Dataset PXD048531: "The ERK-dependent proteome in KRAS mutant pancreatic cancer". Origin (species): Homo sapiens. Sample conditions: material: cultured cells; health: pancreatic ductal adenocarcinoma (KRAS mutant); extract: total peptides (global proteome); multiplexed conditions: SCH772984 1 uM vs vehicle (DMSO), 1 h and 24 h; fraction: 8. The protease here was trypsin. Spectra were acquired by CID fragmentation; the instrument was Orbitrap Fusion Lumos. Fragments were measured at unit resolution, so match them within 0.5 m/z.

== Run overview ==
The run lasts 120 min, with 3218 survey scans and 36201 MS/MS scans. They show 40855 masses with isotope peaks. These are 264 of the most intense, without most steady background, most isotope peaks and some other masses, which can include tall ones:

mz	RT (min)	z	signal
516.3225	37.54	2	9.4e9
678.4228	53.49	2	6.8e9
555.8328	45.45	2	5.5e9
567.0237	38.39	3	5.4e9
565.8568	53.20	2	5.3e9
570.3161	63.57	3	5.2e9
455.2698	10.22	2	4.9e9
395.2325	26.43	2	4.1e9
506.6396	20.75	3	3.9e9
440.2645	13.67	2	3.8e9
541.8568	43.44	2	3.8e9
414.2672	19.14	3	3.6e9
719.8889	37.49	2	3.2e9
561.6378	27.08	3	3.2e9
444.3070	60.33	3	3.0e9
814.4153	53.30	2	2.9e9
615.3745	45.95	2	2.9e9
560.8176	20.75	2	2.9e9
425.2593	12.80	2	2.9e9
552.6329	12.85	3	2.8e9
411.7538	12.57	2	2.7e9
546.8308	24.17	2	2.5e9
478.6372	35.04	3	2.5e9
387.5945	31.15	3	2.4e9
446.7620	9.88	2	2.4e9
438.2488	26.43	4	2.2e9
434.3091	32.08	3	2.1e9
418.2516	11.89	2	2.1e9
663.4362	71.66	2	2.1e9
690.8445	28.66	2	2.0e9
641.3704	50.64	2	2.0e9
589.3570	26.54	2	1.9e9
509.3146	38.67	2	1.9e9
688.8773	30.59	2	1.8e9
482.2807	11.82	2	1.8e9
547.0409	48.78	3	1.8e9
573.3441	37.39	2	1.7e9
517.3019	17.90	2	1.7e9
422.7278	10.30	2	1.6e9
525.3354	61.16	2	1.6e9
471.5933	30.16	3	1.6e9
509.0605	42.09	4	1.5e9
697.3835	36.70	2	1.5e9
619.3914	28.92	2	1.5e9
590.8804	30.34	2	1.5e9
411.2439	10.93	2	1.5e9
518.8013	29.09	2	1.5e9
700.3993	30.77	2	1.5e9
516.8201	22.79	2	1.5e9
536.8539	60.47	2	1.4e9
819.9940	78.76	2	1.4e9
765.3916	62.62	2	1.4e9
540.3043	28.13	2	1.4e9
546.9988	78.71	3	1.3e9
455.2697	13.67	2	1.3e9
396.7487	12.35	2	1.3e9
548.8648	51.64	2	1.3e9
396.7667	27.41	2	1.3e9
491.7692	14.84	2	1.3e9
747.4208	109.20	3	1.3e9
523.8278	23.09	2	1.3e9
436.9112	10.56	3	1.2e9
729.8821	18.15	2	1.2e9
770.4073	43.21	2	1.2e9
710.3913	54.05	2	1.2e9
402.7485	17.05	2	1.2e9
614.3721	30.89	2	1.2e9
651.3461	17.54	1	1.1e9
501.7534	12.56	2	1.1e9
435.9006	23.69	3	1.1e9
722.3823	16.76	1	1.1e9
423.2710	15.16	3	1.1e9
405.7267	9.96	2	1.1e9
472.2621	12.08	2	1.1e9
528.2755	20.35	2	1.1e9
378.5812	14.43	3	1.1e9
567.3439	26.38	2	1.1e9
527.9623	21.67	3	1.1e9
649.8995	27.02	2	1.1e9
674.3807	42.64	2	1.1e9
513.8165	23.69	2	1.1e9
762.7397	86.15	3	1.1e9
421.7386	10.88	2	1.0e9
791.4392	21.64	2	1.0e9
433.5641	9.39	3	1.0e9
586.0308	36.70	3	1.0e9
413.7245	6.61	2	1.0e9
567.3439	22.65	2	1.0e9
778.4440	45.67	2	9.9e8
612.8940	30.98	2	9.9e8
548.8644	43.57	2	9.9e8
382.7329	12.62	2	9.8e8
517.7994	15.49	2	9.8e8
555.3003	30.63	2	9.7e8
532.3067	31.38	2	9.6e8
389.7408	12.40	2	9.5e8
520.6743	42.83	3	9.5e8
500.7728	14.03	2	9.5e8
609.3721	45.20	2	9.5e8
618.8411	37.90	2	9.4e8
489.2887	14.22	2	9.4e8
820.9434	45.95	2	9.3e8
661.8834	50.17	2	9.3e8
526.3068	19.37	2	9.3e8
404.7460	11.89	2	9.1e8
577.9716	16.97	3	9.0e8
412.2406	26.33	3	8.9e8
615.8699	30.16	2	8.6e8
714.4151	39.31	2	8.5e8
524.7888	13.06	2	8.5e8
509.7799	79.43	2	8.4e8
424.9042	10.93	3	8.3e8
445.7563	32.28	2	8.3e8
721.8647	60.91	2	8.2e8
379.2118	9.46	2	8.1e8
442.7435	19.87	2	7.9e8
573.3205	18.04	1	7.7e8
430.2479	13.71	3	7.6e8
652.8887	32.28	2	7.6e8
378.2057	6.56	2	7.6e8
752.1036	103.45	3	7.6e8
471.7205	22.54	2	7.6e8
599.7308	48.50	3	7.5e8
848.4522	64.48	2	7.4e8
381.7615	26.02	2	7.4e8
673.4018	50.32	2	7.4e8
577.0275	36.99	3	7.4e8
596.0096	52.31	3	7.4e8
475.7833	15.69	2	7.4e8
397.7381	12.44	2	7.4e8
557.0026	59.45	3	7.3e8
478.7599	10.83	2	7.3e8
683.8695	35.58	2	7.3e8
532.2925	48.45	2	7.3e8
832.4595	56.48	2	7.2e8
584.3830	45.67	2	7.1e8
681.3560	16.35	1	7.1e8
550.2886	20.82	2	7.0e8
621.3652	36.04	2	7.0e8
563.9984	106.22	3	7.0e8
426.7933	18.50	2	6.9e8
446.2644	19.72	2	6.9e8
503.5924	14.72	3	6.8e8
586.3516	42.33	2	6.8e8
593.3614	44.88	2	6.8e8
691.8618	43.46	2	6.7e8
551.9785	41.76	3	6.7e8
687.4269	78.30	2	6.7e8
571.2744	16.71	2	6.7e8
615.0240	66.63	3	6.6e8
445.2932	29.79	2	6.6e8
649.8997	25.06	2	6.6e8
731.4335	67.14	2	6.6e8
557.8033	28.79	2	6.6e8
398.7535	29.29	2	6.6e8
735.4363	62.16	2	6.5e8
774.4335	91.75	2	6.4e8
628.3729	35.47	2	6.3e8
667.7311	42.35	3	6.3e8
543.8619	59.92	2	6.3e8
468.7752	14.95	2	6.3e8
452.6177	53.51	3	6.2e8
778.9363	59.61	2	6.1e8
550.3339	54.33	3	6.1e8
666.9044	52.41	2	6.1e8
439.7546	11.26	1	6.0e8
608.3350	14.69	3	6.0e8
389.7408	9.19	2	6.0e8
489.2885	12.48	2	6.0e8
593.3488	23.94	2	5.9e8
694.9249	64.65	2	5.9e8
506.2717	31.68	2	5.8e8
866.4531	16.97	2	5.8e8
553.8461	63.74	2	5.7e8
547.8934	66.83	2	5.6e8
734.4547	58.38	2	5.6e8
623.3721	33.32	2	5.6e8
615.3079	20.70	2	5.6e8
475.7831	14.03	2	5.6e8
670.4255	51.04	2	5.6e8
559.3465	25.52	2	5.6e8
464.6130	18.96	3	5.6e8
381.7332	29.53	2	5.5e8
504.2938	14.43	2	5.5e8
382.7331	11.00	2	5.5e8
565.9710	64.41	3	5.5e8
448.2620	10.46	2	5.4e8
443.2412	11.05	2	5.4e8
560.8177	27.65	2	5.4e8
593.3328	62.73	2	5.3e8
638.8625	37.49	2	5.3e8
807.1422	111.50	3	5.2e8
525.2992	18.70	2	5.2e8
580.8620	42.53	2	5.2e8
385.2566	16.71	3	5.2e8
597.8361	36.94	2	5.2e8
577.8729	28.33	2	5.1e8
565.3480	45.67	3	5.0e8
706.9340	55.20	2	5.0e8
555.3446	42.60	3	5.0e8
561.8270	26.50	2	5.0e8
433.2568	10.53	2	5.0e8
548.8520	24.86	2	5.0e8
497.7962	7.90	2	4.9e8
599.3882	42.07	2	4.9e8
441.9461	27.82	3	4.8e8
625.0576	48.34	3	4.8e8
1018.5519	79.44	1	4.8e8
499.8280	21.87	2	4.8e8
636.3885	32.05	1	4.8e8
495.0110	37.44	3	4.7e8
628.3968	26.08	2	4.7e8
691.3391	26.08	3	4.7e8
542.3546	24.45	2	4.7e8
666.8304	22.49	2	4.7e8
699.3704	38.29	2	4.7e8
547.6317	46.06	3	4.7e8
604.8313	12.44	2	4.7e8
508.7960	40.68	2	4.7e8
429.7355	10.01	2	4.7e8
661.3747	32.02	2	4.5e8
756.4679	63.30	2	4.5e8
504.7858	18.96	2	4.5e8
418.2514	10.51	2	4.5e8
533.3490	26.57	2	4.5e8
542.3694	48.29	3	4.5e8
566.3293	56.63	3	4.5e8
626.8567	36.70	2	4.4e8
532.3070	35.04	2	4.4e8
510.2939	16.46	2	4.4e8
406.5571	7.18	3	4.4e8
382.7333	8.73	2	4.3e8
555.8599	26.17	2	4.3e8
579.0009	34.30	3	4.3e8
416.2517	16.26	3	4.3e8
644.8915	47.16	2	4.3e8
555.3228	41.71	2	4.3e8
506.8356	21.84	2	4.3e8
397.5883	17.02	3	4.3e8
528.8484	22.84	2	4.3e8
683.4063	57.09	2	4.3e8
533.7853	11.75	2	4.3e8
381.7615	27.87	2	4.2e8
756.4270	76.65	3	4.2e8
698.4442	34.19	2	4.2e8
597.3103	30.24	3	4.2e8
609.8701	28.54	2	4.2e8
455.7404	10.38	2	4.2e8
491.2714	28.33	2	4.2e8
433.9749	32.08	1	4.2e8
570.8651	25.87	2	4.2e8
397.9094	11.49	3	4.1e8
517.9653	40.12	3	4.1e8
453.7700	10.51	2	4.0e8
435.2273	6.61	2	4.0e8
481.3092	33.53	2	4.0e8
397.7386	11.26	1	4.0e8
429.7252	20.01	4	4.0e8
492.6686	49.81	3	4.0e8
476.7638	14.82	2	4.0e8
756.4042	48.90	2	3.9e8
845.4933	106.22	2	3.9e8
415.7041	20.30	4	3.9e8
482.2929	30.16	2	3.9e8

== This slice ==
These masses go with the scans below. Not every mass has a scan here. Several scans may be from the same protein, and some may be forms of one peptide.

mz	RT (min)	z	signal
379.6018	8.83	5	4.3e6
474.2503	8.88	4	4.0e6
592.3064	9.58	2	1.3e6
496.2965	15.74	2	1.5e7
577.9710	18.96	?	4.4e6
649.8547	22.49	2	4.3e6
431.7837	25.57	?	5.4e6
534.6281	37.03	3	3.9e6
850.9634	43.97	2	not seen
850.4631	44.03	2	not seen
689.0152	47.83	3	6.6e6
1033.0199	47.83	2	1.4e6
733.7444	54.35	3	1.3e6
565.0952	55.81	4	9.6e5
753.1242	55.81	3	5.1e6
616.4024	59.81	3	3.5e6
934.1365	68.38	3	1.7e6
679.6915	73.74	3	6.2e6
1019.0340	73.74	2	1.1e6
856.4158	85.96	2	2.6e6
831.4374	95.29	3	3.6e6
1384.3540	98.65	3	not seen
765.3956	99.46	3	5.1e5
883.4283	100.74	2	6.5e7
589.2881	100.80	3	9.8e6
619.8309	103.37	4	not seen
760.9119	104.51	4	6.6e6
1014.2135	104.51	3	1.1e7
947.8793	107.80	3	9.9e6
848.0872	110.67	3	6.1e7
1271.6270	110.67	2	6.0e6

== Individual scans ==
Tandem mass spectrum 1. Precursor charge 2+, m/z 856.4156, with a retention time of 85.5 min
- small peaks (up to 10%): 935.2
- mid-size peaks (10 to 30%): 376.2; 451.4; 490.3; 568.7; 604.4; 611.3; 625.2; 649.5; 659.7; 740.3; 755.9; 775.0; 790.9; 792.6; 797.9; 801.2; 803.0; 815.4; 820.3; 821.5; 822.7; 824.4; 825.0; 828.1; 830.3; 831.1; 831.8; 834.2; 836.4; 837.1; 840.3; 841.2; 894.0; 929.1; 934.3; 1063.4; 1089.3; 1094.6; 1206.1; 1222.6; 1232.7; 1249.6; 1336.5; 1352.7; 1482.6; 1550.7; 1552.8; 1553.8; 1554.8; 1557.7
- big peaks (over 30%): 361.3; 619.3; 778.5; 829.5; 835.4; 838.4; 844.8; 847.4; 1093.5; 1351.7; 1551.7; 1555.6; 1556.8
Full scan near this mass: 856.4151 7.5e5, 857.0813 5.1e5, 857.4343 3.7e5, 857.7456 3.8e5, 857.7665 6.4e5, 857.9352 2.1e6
Candidates:
1. [TMTpro]-ASWESLDEEWR: confident
Peak assignments: {"361.3": "y(2)", "376.2": "b(1)", "490.3": "y(3)", "619.3": "y(4)", "625.2": "y(9) 2+", "649.5": "b(3)", "778.5": "b(4)", "934.3": "y(7)", "935.2": "y(7) 13C", "1063.4": "y(8)", "1093.5": "b(7)", "1094.6": "b(7) 13C", "1222.6": "b(8)", "1249.6": "y(9)", "1336.5": "y(10)", "1351.7": "b(9)", "1352.7": "b(9) 13C"}

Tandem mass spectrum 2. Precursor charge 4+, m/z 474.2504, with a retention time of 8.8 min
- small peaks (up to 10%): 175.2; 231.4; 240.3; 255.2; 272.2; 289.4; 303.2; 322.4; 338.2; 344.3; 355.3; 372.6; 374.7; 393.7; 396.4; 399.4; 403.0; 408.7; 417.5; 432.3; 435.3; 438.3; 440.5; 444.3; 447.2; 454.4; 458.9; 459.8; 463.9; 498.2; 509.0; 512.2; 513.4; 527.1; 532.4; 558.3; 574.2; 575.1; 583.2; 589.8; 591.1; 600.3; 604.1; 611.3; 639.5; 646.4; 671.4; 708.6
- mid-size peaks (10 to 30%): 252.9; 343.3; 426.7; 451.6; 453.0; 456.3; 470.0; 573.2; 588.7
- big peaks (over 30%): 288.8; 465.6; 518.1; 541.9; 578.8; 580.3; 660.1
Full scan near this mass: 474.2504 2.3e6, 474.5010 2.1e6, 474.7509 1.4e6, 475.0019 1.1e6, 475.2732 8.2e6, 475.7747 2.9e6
Candidates:
1. [TMTpro]-RDHRPPC[Carbamidomethyl]AQEAPR: confident
Peak assignments: {"175.2": "y(1)", "272.2": "y(2)", "288.8": "b(2) 2+", "343.3": "y(3)", "470.0": "precursor-H2O 4+", "513.4": "y(9) 2+", "518.1": "b(10) 3+", "541.9": "b(11) 3+", "600.3": "y(5)", "660.1": "y(11) 2+", "671.4": "y(6)"}

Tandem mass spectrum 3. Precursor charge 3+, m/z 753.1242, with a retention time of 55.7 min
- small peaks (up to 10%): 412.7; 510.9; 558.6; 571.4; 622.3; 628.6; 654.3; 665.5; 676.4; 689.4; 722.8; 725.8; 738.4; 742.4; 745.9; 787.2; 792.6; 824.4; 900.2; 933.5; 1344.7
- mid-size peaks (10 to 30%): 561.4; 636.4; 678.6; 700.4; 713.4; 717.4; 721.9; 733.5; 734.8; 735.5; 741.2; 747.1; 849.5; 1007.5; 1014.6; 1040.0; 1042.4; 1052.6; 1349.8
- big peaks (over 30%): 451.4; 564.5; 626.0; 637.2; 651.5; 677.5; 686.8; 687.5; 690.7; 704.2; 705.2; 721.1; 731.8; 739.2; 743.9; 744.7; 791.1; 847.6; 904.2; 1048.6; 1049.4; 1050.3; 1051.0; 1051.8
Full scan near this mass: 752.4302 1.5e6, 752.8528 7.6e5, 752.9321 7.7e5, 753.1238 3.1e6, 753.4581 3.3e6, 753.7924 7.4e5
Candidates:
1. [TMTpro]-SK[TMTpro]PVTEGTGDIIK[TMTpro]: confident
Peak assignments: {"451.4": "y(1)", "510.9": "b(4) 2+", "561.4": "b(5) 2+", "564.5": "y(2)", "626.0": "b(6) 2+", "654.3": "b(7) 2+", "677.5": "y(3)", "678.6": "y(3) 13C", "717.4": "y(11) 2+", "733.5": "b(9) 2+", "791.1": "b(10) 2+", "792.6": "y(4)", "824.4": "b(2)", "847.6": "b(11) 2+", "849.5": "y(5)", "904.2": "b(12) 2+", "933.5": "y(12) 2+ or y(6)-NH3", "1007.5": "y(7)"}

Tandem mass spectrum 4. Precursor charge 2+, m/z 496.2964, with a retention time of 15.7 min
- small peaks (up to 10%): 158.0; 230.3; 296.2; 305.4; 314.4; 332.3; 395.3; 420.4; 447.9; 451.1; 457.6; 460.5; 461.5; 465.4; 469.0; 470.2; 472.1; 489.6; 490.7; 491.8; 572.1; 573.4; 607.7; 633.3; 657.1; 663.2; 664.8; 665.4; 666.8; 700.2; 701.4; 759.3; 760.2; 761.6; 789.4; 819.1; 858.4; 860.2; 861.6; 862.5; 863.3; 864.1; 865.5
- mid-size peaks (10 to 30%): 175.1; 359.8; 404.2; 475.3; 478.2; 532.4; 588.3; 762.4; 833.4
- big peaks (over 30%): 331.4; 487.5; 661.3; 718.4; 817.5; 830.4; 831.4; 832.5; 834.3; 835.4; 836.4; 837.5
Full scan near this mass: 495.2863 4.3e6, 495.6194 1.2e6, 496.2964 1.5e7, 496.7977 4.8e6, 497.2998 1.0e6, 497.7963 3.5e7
Candidates: none found

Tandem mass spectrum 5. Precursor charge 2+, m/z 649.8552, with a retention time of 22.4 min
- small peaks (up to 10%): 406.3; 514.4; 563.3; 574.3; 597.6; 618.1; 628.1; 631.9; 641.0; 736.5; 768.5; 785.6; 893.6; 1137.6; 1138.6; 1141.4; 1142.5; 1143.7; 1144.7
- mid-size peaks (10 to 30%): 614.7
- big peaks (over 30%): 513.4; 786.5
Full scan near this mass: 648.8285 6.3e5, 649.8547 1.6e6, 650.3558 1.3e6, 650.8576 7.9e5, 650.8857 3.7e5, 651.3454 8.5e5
Candidates:
1. [TMTpro]-TPAPDPGSPR: probable
Peak assignments: {"406.3": "b(1)", "513.4": "y(5)", "514.4": "y(5) 13C", "574.3": "b(3)", "641.0": "precursor-H2O 2+", "768.5": "b(5)-H2O", "786.5": "b(5)", "893.6": "y(9)"}

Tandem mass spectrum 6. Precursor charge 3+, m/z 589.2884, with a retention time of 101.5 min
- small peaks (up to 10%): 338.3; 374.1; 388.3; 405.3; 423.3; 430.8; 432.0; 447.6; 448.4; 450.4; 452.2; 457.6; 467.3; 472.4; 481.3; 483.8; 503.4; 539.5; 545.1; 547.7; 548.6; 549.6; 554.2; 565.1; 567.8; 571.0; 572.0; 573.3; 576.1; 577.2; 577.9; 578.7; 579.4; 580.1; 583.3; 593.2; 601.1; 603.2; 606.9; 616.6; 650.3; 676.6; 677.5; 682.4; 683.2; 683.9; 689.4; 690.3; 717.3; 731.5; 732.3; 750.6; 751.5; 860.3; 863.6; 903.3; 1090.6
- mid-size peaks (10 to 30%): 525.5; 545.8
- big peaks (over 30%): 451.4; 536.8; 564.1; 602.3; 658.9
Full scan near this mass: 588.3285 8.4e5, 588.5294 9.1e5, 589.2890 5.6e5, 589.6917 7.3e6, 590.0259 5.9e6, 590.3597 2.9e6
Candidates:
1. [TMTpro]-DGWSLWYSEYR: probable
Peak assignments: {"423.3": "b(5)-H2O 2+", "467.3": "y(3)", "525.5": "b(6) 2+", "554.2": "y(4)", "606.9": "b(7) 2+", "717.3": "y(5)", "732.3": "b(4)-H2O", "863.6": "b(5)", "903.3": "y(6)"}

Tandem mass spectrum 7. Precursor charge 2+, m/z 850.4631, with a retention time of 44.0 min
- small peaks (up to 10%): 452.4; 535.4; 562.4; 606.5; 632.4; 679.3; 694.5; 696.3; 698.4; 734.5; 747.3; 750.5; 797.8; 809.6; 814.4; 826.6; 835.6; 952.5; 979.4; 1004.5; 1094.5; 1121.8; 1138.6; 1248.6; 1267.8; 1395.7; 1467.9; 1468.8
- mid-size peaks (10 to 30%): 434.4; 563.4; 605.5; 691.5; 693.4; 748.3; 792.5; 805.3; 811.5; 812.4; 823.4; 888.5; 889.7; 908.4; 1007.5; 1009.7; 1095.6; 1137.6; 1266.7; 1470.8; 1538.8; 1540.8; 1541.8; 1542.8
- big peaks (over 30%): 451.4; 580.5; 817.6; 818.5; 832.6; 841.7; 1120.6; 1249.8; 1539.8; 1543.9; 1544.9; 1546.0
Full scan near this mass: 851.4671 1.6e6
Candidates:
1. [TMTpro]-EEQGC[Carbamidomethyl]VIEK[TMTpro]: confident
Peak assignments: {"434.4": "b(1)", "451.4": "y(1)", "452.4": "y(1) 13C", "535.4": "a(2)", "562.4": "y(2)-H2O", "563.4": "b(2)", "580.5": "y(2)", "691.5": "b(3)", "693.4": "y(3)", "694.5": "y(3) 13C", "748.3": "b(4)", "792.5": "y(4)", "841.7": "precursor-H2O 2+", "908.4": "b(5)", "952.5": "y(5)", "1007.5": "b(6)", "1009.7": "y(6)", "1120.6": "b(7)", "1121.8": "b(7) 13C", "1137.6": "y(7)", "1138.6": "y(7) 13C", "1249.8": "b(8)", "1266.7": "y(8)", "1267.8": "y(8) 13C"}

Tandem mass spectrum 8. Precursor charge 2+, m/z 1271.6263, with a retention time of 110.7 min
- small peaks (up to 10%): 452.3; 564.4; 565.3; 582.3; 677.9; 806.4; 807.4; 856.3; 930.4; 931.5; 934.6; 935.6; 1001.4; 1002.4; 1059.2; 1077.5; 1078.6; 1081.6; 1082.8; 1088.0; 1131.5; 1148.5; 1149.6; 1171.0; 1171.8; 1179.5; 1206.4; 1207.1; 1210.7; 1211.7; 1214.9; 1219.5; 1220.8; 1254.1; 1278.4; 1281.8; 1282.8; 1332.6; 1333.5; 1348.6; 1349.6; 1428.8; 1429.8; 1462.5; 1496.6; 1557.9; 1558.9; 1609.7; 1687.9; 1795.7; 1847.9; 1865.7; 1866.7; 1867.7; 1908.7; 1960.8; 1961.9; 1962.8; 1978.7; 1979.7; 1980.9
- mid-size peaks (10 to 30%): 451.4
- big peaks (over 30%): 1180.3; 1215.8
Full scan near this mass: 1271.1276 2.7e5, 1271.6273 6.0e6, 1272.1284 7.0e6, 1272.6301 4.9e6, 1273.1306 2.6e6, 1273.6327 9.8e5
Candidates:
1. [Acetyl]-AAPSGGVNC[Carbamidomethyl]EEFAEFQELLK[TMTpro]: confident
Peak assignments: {"451.4": "y(1)", "452.3": "y(1) 13C", "564.4": "y(2)", "565.3": "y(2) 13C", "582.3": "b(7)", "806.4": "y(4)", "934.6": "y(5)", "935.6": "y(5) 13C", "1078.6": "y(16)-H2O 2+", "1081.6": "y(6)", "1088.0": "y(16) 2+", "1179.5": "y(18) 2+", "1210.7": "y(7)", "1281.8": "y(8)", "1332.6": "b(13)", "1428.8": "y(9)", "1960.8": "b(18)-H2O", "1961.9": "b(18)-NH3", "1962.8": "b(18)-NH3 13C"}

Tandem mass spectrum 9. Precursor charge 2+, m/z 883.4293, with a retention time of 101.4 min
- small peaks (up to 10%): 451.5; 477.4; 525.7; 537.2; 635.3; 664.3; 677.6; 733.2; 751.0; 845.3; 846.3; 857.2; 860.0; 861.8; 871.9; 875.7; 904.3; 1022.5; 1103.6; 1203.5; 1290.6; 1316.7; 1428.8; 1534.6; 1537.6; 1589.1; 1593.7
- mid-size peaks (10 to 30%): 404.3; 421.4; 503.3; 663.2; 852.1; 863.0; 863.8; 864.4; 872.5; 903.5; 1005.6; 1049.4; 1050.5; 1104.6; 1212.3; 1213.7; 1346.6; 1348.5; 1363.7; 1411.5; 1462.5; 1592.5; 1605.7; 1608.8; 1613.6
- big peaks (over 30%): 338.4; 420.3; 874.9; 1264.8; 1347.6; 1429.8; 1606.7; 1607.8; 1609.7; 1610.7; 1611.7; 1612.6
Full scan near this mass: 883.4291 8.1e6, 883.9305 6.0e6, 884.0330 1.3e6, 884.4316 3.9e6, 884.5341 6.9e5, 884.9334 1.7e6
Candidates:
1. [TMTpro]-DGWSLWYSEYR: confident
Peak assignments: {"338.4": "y(2)", "420.3": "b(1)", "421.4": "b(1) 13C", "477.4": "b(2)", "537.2": "y(4)-NH3", "635.3": "a(3)", "874.9": "precursor-H2O 2+", "903.5": "y(6)", "1049.4": "b(6)", "1103.6": "y(8)", "1346.6": "y(10)", "1428.8": "b(9)"}

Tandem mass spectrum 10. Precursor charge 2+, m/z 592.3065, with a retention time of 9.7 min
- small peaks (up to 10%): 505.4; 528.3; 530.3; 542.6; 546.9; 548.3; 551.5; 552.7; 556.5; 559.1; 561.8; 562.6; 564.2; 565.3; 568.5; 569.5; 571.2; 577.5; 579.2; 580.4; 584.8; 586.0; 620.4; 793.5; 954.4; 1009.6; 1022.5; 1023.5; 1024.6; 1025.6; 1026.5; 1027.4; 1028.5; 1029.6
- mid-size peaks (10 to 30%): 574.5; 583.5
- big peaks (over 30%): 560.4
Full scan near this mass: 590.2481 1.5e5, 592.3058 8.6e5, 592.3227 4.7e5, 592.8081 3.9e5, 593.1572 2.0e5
Candidates:
1. [TMTpro]-SATDLC[Carbamidomethyl]GR: likely
Peak assignments: {"505.4": "y(4)", "583.5": "precursor-H2O 2+", "1009.6": "b(7)"}

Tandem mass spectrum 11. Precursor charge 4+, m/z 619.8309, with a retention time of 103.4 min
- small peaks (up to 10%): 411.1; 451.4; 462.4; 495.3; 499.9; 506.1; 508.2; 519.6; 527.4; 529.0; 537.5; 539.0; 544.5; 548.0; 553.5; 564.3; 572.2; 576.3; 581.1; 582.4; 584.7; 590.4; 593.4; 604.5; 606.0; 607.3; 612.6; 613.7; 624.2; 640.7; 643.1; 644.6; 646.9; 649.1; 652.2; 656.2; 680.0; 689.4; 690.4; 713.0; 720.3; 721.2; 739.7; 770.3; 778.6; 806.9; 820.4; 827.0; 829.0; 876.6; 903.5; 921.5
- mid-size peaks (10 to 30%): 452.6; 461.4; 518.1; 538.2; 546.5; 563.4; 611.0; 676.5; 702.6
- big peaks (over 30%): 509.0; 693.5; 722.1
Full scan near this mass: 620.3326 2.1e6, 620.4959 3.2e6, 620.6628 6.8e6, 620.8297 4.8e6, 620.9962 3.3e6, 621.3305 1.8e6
Candidates:
1. [TMTpro]-SDALETLGFLN[Deamidated]HYQMK[TMTpro]: likely
2. [TMTpro]-SDALETLGFLNHYQ[Deamidated]MK[TMTpro]: unlikely
The peaks do not settle the modification site.
Peak assignments for the first candidate: {"451.4": "y(1)", "461.4": "b(6) 2+", "518.1": "b(7) 2+", "546.5": "b(8) 2+", "563.4": "y(6) 2+", "582.4": "y(2)", "611.0": "b(9)-H2O 2+", "676.5": "b(10) 2+", "693.5": "y(8) 2+", "722.1": "y(9) 2+", "778.6": "y(10) 2+", "820.4": "b(5)", "829.0": "y(11) 2+", "903.5": "b(6)-H2O"}

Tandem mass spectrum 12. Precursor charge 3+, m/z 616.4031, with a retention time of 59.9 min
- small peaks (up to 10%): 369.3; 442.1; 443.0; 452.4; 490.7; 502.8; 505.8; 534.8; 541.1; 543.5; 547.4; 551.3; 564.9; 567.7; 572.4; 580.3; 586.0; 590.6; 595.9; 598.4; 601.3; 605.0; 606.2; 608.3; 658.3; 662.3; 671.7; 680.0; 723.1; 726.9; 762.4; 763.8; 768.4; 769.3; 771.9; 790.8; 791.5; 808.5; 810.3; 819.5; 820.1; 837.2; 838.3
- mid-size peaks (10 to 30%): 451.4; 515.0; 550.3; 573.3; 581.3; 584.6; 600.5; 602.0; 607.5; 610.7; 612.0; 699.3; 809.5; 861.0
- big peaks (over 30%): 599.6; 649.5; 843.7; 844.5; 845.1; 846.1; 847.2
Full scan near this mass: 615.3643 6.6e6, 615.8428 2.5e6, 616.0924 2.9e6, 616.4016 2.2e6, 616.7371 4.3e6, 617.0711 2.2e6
Candidates:
1. [TMTpro]-K[TMTpro]YQGLVVK[TMTpro]: confident
Peak assignments: {"451.4": "y(1)", "452.4": "y(1) 13C", "515.0": "b(3) 2+", "543.5": "b(4) 2+", "550.3": "y(2)", "551.3": "y(2) 13C", "610.7": "precursor-H2O 3+", "649.5": "y(3)", "699.3": "b(7) 2+"}

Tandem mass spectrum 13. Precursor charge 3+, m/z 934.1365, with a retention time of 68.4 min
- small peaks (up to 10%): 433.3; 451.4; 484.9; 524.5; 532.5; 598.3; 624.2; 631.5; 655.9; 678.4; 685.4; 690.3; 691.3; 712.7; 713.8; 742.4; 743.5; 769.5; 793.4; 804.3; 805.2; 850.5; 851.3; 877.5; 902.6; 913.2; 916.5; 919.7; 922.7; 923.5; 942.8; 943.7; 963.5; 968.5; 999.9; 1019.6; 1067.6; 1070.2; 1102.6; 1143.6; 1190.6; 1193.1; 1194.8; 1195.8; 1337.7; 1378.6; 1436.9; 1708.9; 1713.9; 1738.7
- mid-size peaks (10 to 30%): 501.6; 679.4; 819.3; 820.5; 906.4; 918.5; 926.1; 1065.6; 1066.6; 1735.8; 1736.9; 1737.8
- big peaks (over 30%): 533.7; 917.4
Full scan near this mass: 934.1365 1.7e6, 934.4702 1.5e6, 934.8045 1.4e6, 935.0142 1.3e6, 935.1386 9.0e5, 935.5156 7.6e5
Candidates:
1. [TMTpro]-NQQEIPSYLNDEPPEGSM[Oxidation]K[TMTpro]: confident
Peak assignments: {"433.3": "y(1)-H2O", "451.4": "y(1)", "484.9": "y(6) 2+", "533.7": "y(7) 2+", "685.4": "y(3)", "712.7": "y(10) 2+", "742.4": "y(4)", "850.5": "y(12) 2+", "917.4": "b(5) or b(13) 2+", "968.5": "y(6)", "1065.6": "y(7)", "1735.8": "b(12)"}

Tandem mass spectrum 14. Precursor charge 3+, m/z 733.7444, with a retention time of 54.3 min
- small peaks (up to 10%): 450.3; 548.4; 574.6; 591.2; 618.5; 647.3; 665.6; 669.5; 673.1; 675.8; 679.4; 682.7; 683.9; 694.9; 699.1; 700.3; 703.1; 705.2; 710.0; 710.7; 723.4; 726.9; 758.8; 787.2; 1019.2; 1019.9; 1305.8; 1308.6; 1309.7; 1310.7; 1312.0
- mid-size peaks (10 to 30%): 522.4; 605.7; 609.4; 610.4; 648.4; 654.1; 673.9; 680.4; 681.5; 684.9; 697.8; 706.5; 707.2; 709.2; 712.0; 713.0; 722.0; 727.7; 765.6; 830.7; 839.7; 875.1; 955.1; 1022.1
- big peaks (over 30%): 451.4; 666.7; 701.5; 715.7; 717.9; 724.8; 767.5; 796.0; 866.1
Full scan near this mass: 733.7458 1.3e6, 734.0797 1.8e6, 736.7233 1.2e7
Candidates:
1. [TMTpro]-STSVNLNQASGAVGSAK[TMTpro]: probable
Peak assignments: {"451.4": "y(1)", "522.4": "y(2)", "609.4": "y(3)", "610.4": "b(9) 2+", "648.4": "y(4)-H2O", "654.1": "b(10) 2+", "666.7": "y(4)", "679.4": "b(4)", "717.9": "b(12) 2+", "765.6": "y(5)", "767.5": "b(13) 2+", "796.0": "b(14) 2+", "830.7": "b(15)-H2O 2+", "839.7": "b(15) 2+", "866.1": "b(16)-H2O 2+", "875.1": "b(16) 2+"}

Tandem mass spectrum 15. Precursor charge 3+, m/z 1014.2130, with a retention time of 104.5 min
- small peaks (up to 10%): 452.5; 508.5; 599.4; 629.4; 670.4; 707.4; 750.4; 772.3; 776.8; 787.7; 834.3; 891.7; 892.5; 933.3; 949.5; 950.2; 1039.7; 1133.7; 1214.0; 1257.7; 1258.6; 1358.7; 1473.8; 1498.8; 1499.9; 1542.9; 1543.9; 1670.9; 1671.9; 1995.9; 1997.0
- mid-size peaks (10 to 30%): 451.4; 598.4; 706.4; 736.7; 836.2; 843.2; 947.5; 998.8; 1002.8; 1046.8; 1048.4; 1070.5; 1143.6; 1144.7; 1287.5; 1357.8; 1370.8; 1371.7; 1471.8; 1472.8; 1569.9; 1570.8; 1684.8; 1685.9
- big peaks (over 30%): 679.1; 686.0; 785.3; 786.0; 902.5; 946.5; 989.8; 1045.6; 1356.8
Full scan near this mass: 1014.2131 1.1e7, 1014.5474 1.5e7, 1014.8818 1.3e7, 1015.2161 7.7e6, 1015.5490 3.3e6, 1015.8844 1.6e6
Candidates:
1. [TMTpro]-ASENPVLQNIQADPTIVC[Carbamidomethyl]TSFK[TMTpro]: confident
Peak assignments: {"451.4": "y(1)", "452.5": "y(1) 13C", "508.5": "b(7) 2+", "598.4": "y(2)", "599.4": "y(2) 13C", "629.4": "b(9) 2+", "679.1": "y(9) 2+", "686.0": "b(10) 2+", "706.4": "b(4)", "707.4": "b(4) 13C", "736.7": "y(10) 2+", "772.3": "y(11) 2+", "785.3": "b(12) 2+", "836.2": "y(12) 2+", "843.2": "b(13) 2+", "891.7": "b(14) 2+", "902.5": "b(6)", "946.5": "y(5)", "947.5": "y(5) 13C", "949.5": "y(14) 2+", "989.8": "b(16)-H2O 2+", "998.8": "b(16) 2+", "1045.6": "y(6)", "1048.4": "b(17) 2+", "1070.5": "y(16) 2+", "1143.6": "b(8)", "1144.7": "b(8) 13C", "1257.7": "b(9)", "1356.8": "y(9)", "1357.8": "y(9) 13C", "1370.8": "b(10)", "1371.7": "b(10) 13C", "1471.8": "y(10)", "1498.8": "b(11)", "1499.9": "b(11) 13C", "1542.9": "y(11)", "1543.9": "y(11) 13C", "1569.9": "b(12)", "1570.8": "b(12) 13C", "1670.9": "y(12)", "1671.9": "y(12) 13C", "1684.8": "b(13)", "1685.9": "b(13) 13C"}

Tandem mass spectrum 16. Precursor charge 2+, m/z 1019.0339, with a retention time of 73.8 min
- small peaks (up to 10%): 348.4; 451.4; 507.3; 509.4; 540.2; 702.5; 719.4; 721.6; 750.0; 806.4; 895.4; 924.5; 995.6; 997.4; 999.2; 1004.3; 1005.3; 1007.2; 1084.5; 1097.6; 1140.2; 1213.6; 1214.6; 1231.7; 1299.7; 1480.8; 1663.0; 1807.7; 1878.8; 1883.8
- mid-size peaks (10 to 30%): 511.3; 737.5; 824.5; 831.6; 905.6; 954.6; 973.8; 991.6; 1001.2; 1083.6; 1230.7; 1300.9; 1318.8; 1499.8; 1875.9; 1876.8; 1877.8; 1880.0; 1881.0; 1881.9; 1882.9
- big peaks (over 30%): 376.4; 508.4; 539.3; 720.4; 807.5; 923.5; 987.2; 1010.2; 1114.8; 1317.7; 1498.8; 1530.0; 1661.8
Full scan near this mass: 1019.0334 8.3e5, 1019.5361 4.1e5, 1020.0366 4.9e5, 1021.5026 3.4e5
Candidates:
1. [TMTpro]-AYPTSVC[Carbamidomethyl]FSPDGK[TMTpro]: confident
Peak assignments: {"348.4": "a(1)", "376.4": "b(1)", "451.4": "y(1)", "508.4": "y(2)", "509.4": "y(2) 13C", "511.3": "a(2)", "539.3": "b(2)", "540.2": "b(2) 13C", "702.5": "y(4)-H2O", "719.4": "b(4)-H2O", "720.4": "y(4)", "737.5": "b(4)", "750.0": "y(11) 2+", "806.4": "b(5)-H2O", "807.5": "y(5)", "824.5": "b(5)", "831.6": "y(12) 2+", "905.6": "b(6)-H2O", "923.5": "b(6)", "924.5": "b(6) 13C", "954.6": "y(6)", "1010.2": "precursor-H2O 2+", "1083.6": "b(7)", "1084.5": "b(7) 13C", "1097.6": "y(7)-NH3", "1114.8": "y(7)", "1213.6": "y(8)", "1214.6": "y(8) 13C", "1230.7": "b(8)", "1231.7": "b(8) 13C", "1299.7": "b(9)-H2O", "1300.9": "y(9)", "1317.7": "b(9)", "1318.8": "b(9) 13C", "1480.8": "y(11)-H2O", "1498.8": "y(11)", "1499.8": "y(11) 13C", "1530.0": "b(11)", "1661.8": "y(12)", "1663.0": "y(12) 13C"}

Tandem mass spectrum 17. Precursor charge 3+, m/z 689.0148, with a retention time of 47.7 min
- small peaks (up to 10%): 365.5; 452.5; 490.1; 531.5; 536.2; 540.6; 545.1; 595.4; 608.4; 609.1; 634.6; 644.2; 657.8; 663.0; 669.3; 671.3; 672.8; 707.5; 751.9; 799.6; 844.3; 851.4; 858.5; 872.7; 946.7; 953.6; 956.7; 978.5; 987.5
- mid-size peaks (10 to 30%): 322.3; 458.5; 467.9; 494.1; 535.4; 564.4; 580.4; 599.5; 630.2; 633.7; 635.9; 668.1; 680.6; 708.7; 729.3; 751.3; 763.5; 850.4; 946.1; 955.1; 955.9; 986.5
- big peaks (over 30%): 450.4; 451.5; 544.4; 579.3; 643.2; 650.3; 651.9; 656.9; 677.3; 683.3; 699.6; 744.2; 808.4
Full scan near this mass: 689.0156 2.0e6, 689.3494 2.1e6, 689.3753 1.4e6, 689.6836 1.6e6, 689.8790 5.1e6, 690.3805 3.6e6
Candidates:
1. [TMTpro]-PGGNVEGATQSLAEQM[Oxidation]R: confident
Peak assignments: {"322.3": "y(2)", "450.4": "y(3)", "490.1": "y(8) 2+", "494.1": "b(8) 2+", "535.4": "b(9)-H2O 2+", "544.4": "b(9) 2+", "579.3": "y(4)", "580.4": "y(4) 13C", "595.4": "y(11)-H2O 2+", "599.5": "b(10)-H2O 2+", "608.4": "b(10) 2+", "643.2": "b(11)-H2O 2+", "650.3": "y(5)", "651.9": "b(11) 2+", "683.3": "precursor-H2O 3+", "699.6": "b(12)-H2O 2+", "708.7": "b(12) 2+", "729.3": "b(5)", "744.2": "b(13) 2+", "763.5": "y(6)", "799.6": "b(14)-H2O 2+", "808.4": "b(14) 2+", "850.4": "y(7)", "851.4": "y(7) 13C", "858.5": "b(6)", "872.7": "b(15) 2+", "946.1": "b(16) 2+", "978.5": "y(8)", "986.5": "b(8)", "987.5": "b(8) 13C"}

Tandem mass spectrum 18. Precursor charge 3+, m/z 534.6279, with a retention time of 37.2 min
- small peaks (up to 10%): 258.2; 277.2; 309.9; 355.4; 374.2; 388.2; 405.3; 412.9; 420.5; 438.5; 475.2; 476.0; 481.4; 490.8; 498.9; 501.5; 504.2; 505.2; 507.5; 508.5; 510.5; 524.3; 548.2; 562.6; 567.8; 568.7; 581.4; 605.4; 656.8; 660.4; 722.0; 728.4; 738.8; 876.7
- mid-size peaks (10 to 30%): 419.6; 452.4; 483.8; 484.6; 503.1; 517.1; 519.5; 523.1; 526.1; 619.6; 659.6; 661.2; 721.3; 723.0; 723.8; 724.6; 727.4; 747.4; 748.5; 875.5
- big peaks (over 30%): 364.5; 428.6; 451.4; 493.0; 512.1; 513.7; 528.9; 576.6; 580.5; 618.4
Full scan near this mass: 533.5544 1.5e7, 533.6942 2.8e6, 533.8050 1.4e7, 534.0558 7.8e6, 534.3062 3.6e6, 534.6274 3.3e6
Candidates:
1. [TMTpro]-DVVEQM[Oxidation]EK[TMTpro]: confident
Peak assignments: {"364.5": "y(3) 2+", "374.2": "b(4) 2+", "428.6": "y(4) 2+", "438.5": "b(5) 2+", "451.4": "y(1)", "452.4": "y(1) 13C", "483.8": "y(5)-H2O 2+", "493.0": "y(5) 2+", "512.1": "b(6) 2+", "519.5": "b(2)", "528.9": "precursor-H2O 3+", "576.6": "b(7) 2+", "580.5": "y(2)", "581.4": "y(2) 13C", "618.4": "b(3)", "619.6": "b(3) 13C", "727.4": "y(3)", "728.4": "y(3) 13C", "747.4": "b(4)", "748.5": "b(4) 13C", "875.5": "b(5)", "876.7": "b(5) 13C"}

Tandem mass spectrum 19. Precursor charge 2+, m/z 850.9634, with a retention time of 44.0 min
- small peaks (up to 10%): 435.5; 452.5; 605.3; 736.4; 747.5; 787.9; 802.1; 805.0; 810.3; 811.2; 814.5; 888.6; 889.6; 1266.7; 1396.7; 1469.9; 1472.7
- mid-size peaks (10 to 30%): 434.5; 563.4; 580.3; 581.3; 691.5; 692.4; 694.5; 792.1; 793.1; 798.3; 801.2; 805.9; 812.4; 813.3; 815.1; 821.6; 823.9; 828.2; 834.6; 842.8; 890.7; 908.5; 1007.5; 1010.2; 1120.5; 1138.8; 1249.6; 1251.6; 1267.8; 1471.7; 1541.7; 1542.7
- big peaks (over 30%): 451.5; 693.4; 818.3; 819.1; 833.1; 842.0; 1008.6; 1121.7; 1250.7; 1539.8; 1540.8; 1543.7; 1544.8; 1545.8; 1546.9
Candidates:
1. [TMTpro]-EEQGC[Carbamidomethyl]VIEK[TMTpro] via the M+1 peak: confident
Peak assignments: {"451.5": "y(1)", "452.5": "y(1) 13C", "563.4": "b(2) or y(2)-NH3", "580.3": "y(2)", "691.5": "b(3)", "693.4": "y(3)", "694.5": "y(3) 13C", "908.5": "b(5)", "1007.5": "b(6)", "1120.5": "b(7)", "1249.6": "b(8)", "1266.7": "y(8)"}

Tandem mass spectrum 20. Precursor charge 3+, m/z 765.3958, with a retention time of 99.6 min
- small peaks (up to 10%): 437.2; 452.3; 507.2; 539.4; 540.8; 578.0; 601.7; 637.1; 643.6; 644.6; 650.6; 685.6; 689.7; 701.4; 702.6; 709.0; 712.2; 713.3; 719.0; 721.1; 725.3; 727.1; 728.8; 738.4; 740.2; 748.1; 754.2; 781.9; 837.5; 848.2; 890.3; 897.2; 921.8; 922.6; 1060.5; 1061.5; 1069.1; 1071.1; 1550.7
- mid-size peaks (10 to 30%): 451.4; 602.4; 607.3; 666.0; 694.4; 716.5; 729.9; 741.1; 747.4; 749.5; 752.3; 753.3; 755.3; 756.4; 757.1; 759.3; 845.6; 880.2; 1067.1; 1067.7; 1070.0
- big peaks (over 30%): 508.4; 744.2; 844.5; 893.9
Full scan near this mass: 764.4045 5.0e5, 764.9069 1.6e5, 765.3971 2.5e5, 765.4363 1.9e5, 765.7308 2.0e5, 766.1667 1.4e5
Candidates:
1. [TMTpro]-EYFSWEGAFQ[Deamidated]HVGK[TMTpro]: possible
Peak assignments: {"437.2": "y(5) 2+", "451.4": "y(1)", "452.3": "y(1) 13C", "508.4": "y(2)", "602.4": "b(7) 2+", "607.3": "y(3)", "744.2": "y(4) or b(3)", "759.3": "precursor-H2O 3+", "844.5": "b(11) 2+", "893.9": "b(12) 2+", "922.6": "b(13) 2+", "1550.7": "y(11) or b(10)"}

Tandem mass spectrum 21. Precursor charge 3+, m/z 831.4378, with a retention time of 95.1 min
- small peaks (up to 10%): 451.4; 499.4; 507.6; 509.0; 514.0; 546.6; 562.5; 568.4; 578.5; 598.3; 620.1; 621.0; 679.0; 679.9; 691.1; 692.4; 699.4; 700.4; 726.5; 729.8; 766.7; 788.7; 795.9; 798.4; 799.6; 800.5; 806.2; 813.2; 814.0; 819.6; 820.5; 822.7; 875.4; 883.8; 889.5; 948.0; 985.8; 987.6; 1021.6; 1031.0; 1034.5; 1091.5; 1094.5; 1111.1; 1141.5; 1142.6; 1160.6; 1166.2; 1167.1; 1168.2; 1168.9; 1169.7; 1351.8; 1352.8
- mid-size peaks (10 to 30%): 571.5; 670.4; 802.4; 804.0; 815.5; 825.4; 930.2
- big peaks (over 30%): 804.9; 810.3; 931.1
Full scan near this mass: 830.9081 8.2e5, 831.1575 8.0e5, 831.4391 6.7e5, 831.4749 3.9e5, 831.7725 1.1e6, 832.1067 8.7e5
Candidates:
1. [TMTpro]-SDALETLGFLN[Deamidated]HYQM[Oxidation]K[TMTpro]: probable
Peak assignments: {"451.4": "y(1)", "514.0": "y(5) 2+", "571.5": "y(6) 2+", "578.5": "b(3)", "598.3": "y(2)", "726.5": "y(3)", "802.4": "b(12) 2+ or b(5)-H2O", "825.4": "precursor-H2O 3+", "889.5": "y(4)", "948.0": "b(14) 2+", "1021.6": "b(15) 2+", "1034.5": "b(7)", "1141.5": "y(6)", "1351.8": "b(10)", "1352.8": "b(10) 13C"}

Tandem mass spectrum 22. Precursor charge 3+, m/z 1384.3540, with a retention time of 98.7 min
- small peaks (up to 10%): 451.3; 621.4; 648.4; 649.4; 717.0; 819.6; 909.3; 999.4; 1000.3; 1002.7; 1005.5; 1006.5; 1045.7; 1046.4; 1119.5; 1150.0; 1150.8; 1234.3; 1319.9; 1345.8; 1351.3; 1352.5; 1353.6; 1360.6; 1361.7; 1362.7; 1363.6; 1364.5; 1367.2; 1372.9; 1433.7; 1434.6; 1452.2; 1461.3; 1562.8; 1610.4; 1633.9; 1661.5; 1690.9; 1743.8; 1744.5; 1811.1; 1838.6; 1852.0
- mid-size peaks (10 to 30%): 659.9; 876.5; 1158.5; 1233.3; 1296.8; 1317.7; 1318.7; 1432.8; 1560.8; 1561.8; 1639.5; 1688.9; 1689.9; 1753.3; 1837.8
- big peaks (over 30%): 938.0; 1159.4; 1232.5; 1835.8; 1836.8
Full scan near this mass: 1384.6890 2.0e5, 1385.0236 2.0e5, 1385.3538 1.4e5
Candidates:
1. [TMTpro]-EVDPSTGELQSLQM[Oxidation]PESEGPSSLDPSQEGPTGLK[TMTpro]: confident
Peak assignments: {"451.3": "y(1)", "621.4": "y(3)", "648.4": "b(3)", "649.4": "b(3) 13C", "717.0": "y(11) 2+", "819.6": "y(5)", "876.5": "y(6)", "938.0": "y(16) 2+", "1005.5": "y(7)", "1006.5": "y(7) 13C", "1045.7": "y(18) 2+", "1119.5": "b(8)", "1150.0": "y(20)-NH3 2+ or y(20)-H2O 2+", "1158.5": "y(20) 2+", "1159.4": "b(19)-H2O 2+", "1232.5": "b(9) or y(21) 2+", "1317.7": "y(10)", "1351.3": "b(23)-H2O 2+", "1360.6": "b(10)", "1361.7": "b(10) 13C", "1432.8": "y(11)", "1433.7": "y(11) 13C", "1560.8": "b(12)", "1688.9": "b(13)", "1689.9": "b(13) 13C", "1835.8": "b(14)"}

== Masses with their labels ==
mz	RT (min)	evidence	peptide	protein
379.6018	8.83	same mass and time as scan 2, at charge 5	[TMTpro]-RDHRPPC[Carbamidomethyl]AQEAPR	SQSTM1
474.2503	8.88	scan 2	[TMTpro]-RDHRPPC[Carbamidomethyl]AQEAPR	SQSTM1
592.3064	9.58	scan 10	[TMTpro]-SATDLC[Carbamidomethyl]GR (uncertain)	CDK5RAP1, if the peptide is right
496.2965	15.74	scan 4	unassigned	-
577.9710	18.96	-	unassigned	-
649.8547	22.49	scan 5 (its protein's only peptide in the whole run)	[TMTpro]-TPAPDPGSPR	DNAJC30 (rests on one peptide)
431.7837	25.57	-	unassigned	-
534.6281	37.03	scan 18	[TMTpro]-DVVEQM[Oxidation]EK[TMTpro]	KTN1
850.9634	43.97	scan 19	[TMTpro]-EEQGC[Carbamidomethyl]VIEK[TMTpro] via the M+1 peak	GCC2
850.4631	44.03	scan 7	[TMTpro]-EEQGC[Carbamidomethyl]VIEK[TMTpro]	GCC2
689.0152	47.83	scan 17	[TMTpro]-PGGNVEGATQSLAEQM[Oxidation]R	SQSTM1
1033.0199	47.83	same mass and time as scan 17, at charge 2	[TMTpro]-PGGNVEGATQSLAEQM[Oxidation]R	SQSTM1
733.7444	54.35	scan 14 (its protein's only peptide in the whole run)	[TMTpro]-STSVNLNQASGAVGSAK[TMTpro]	HEATR5B (rests on one peptide)
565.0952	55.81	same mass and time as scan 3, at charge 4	[TMTpro]-SK[TMTpro]PVTEGTGDIIK[TMTpro]	GCC2
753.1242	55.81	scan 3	[TMTpro]-SK[TMTpro]PVTEGTGDIIK[TMTpro]	GCC2
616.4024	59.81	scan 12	[TMTpro]-K[TMTpro]YQGLVVK[TMTpro]	UFL1 (or a close relative)
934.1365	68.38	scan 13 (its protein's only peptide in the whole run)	[TMTpro]-NQQEIPSYLNDEPPEGSM[Oxidation]K[TMTpro]	TMEM263 (rests on one peptide)
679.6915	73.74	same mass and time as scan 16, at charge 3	[TMTpro]-AYPTSVC[Carbamidomethyl]FSPDGK[TMTpro]	PPWD1
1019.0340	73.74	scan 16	[TMTpro]-AYPTSVC[Carbamidomethyl]FSPDGK[TMTpro]	PPWD1
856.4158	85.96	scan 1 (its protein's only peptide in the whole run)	[TMTpro]-ASWESLDEEWR	CDC42EP1 (rests on one peptide)
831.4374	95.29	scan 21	[TMTpro]-SDALETLGFLN[Deamidated]HYQM[Oxidation]K[TMTpro]	HNRNPL
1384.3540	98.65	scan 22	[TMTpro]-EVDPSTGELQSLQM[Oxidation]PESEGPSSLDPSQEGPTGLK[TMTpro]	SQSTM1
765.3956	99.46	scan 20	[TMTpro]-EYFSWEGAFQ[Deamidated]HVGK[TMTpro] (uncertain)	EEF1G, if the peptide is right
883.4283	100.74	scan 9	[TMTpro]-DGWSLWYSEYR	EEF1G
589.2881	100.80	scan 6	[TMTpro]-DGWSLWYSEYR	EEF1G
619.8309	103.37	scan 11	[TMTpro]-SDALETLGFLN[Deamidated]HYQMK[TMTpro] (site uncertain)	HNRNPL
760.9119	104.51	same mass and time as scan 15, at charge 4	[TMTpro]-ASENPVLQNIQADPTIVC[Carbamidomethyl]TSFK[TMTpro]	PPWD1
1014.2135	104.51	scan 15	[TMTpro]-ASENPVLQNIQADPTIVC[Carbamidomethyl]TSFK[TMTpro]	PPWD1
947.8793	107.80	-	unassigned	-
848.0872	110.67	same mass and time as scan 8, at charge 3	[Acetyl]-AAPSGGVNC[Carbamidomethyl]EEFAEFQELLK[TMTpro]	MIX23
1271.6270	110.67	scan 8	[Acetyl]-AAPSGGVNC[Carbamidomethyl]EEFAEFQELLK[TMTpro]	MIX23

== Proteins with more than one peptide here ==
- Scans 2, 17 and 22: 3 peptides of Sequestosome-1 (SQSTM1, Q13501). These scans cover residues 107-119, 296-312 and 345-378 of its 440 residues.
- Scans 3, 7 and 19: 2 peptides of GRIP and coiled-coil domain-containing protein 2 (GCC2, Q8IWJ2). These scans cover residues 60-72 and 395-403 of its 1684 residues.
- Scans 15 and 16: 2 peptides of Peptidylprolyl isomerase domain and WD repeat-containing protein 1 (PPWD1, Q96BP3). These scans cover residues 281-293 and 423-444 of its 646 residues.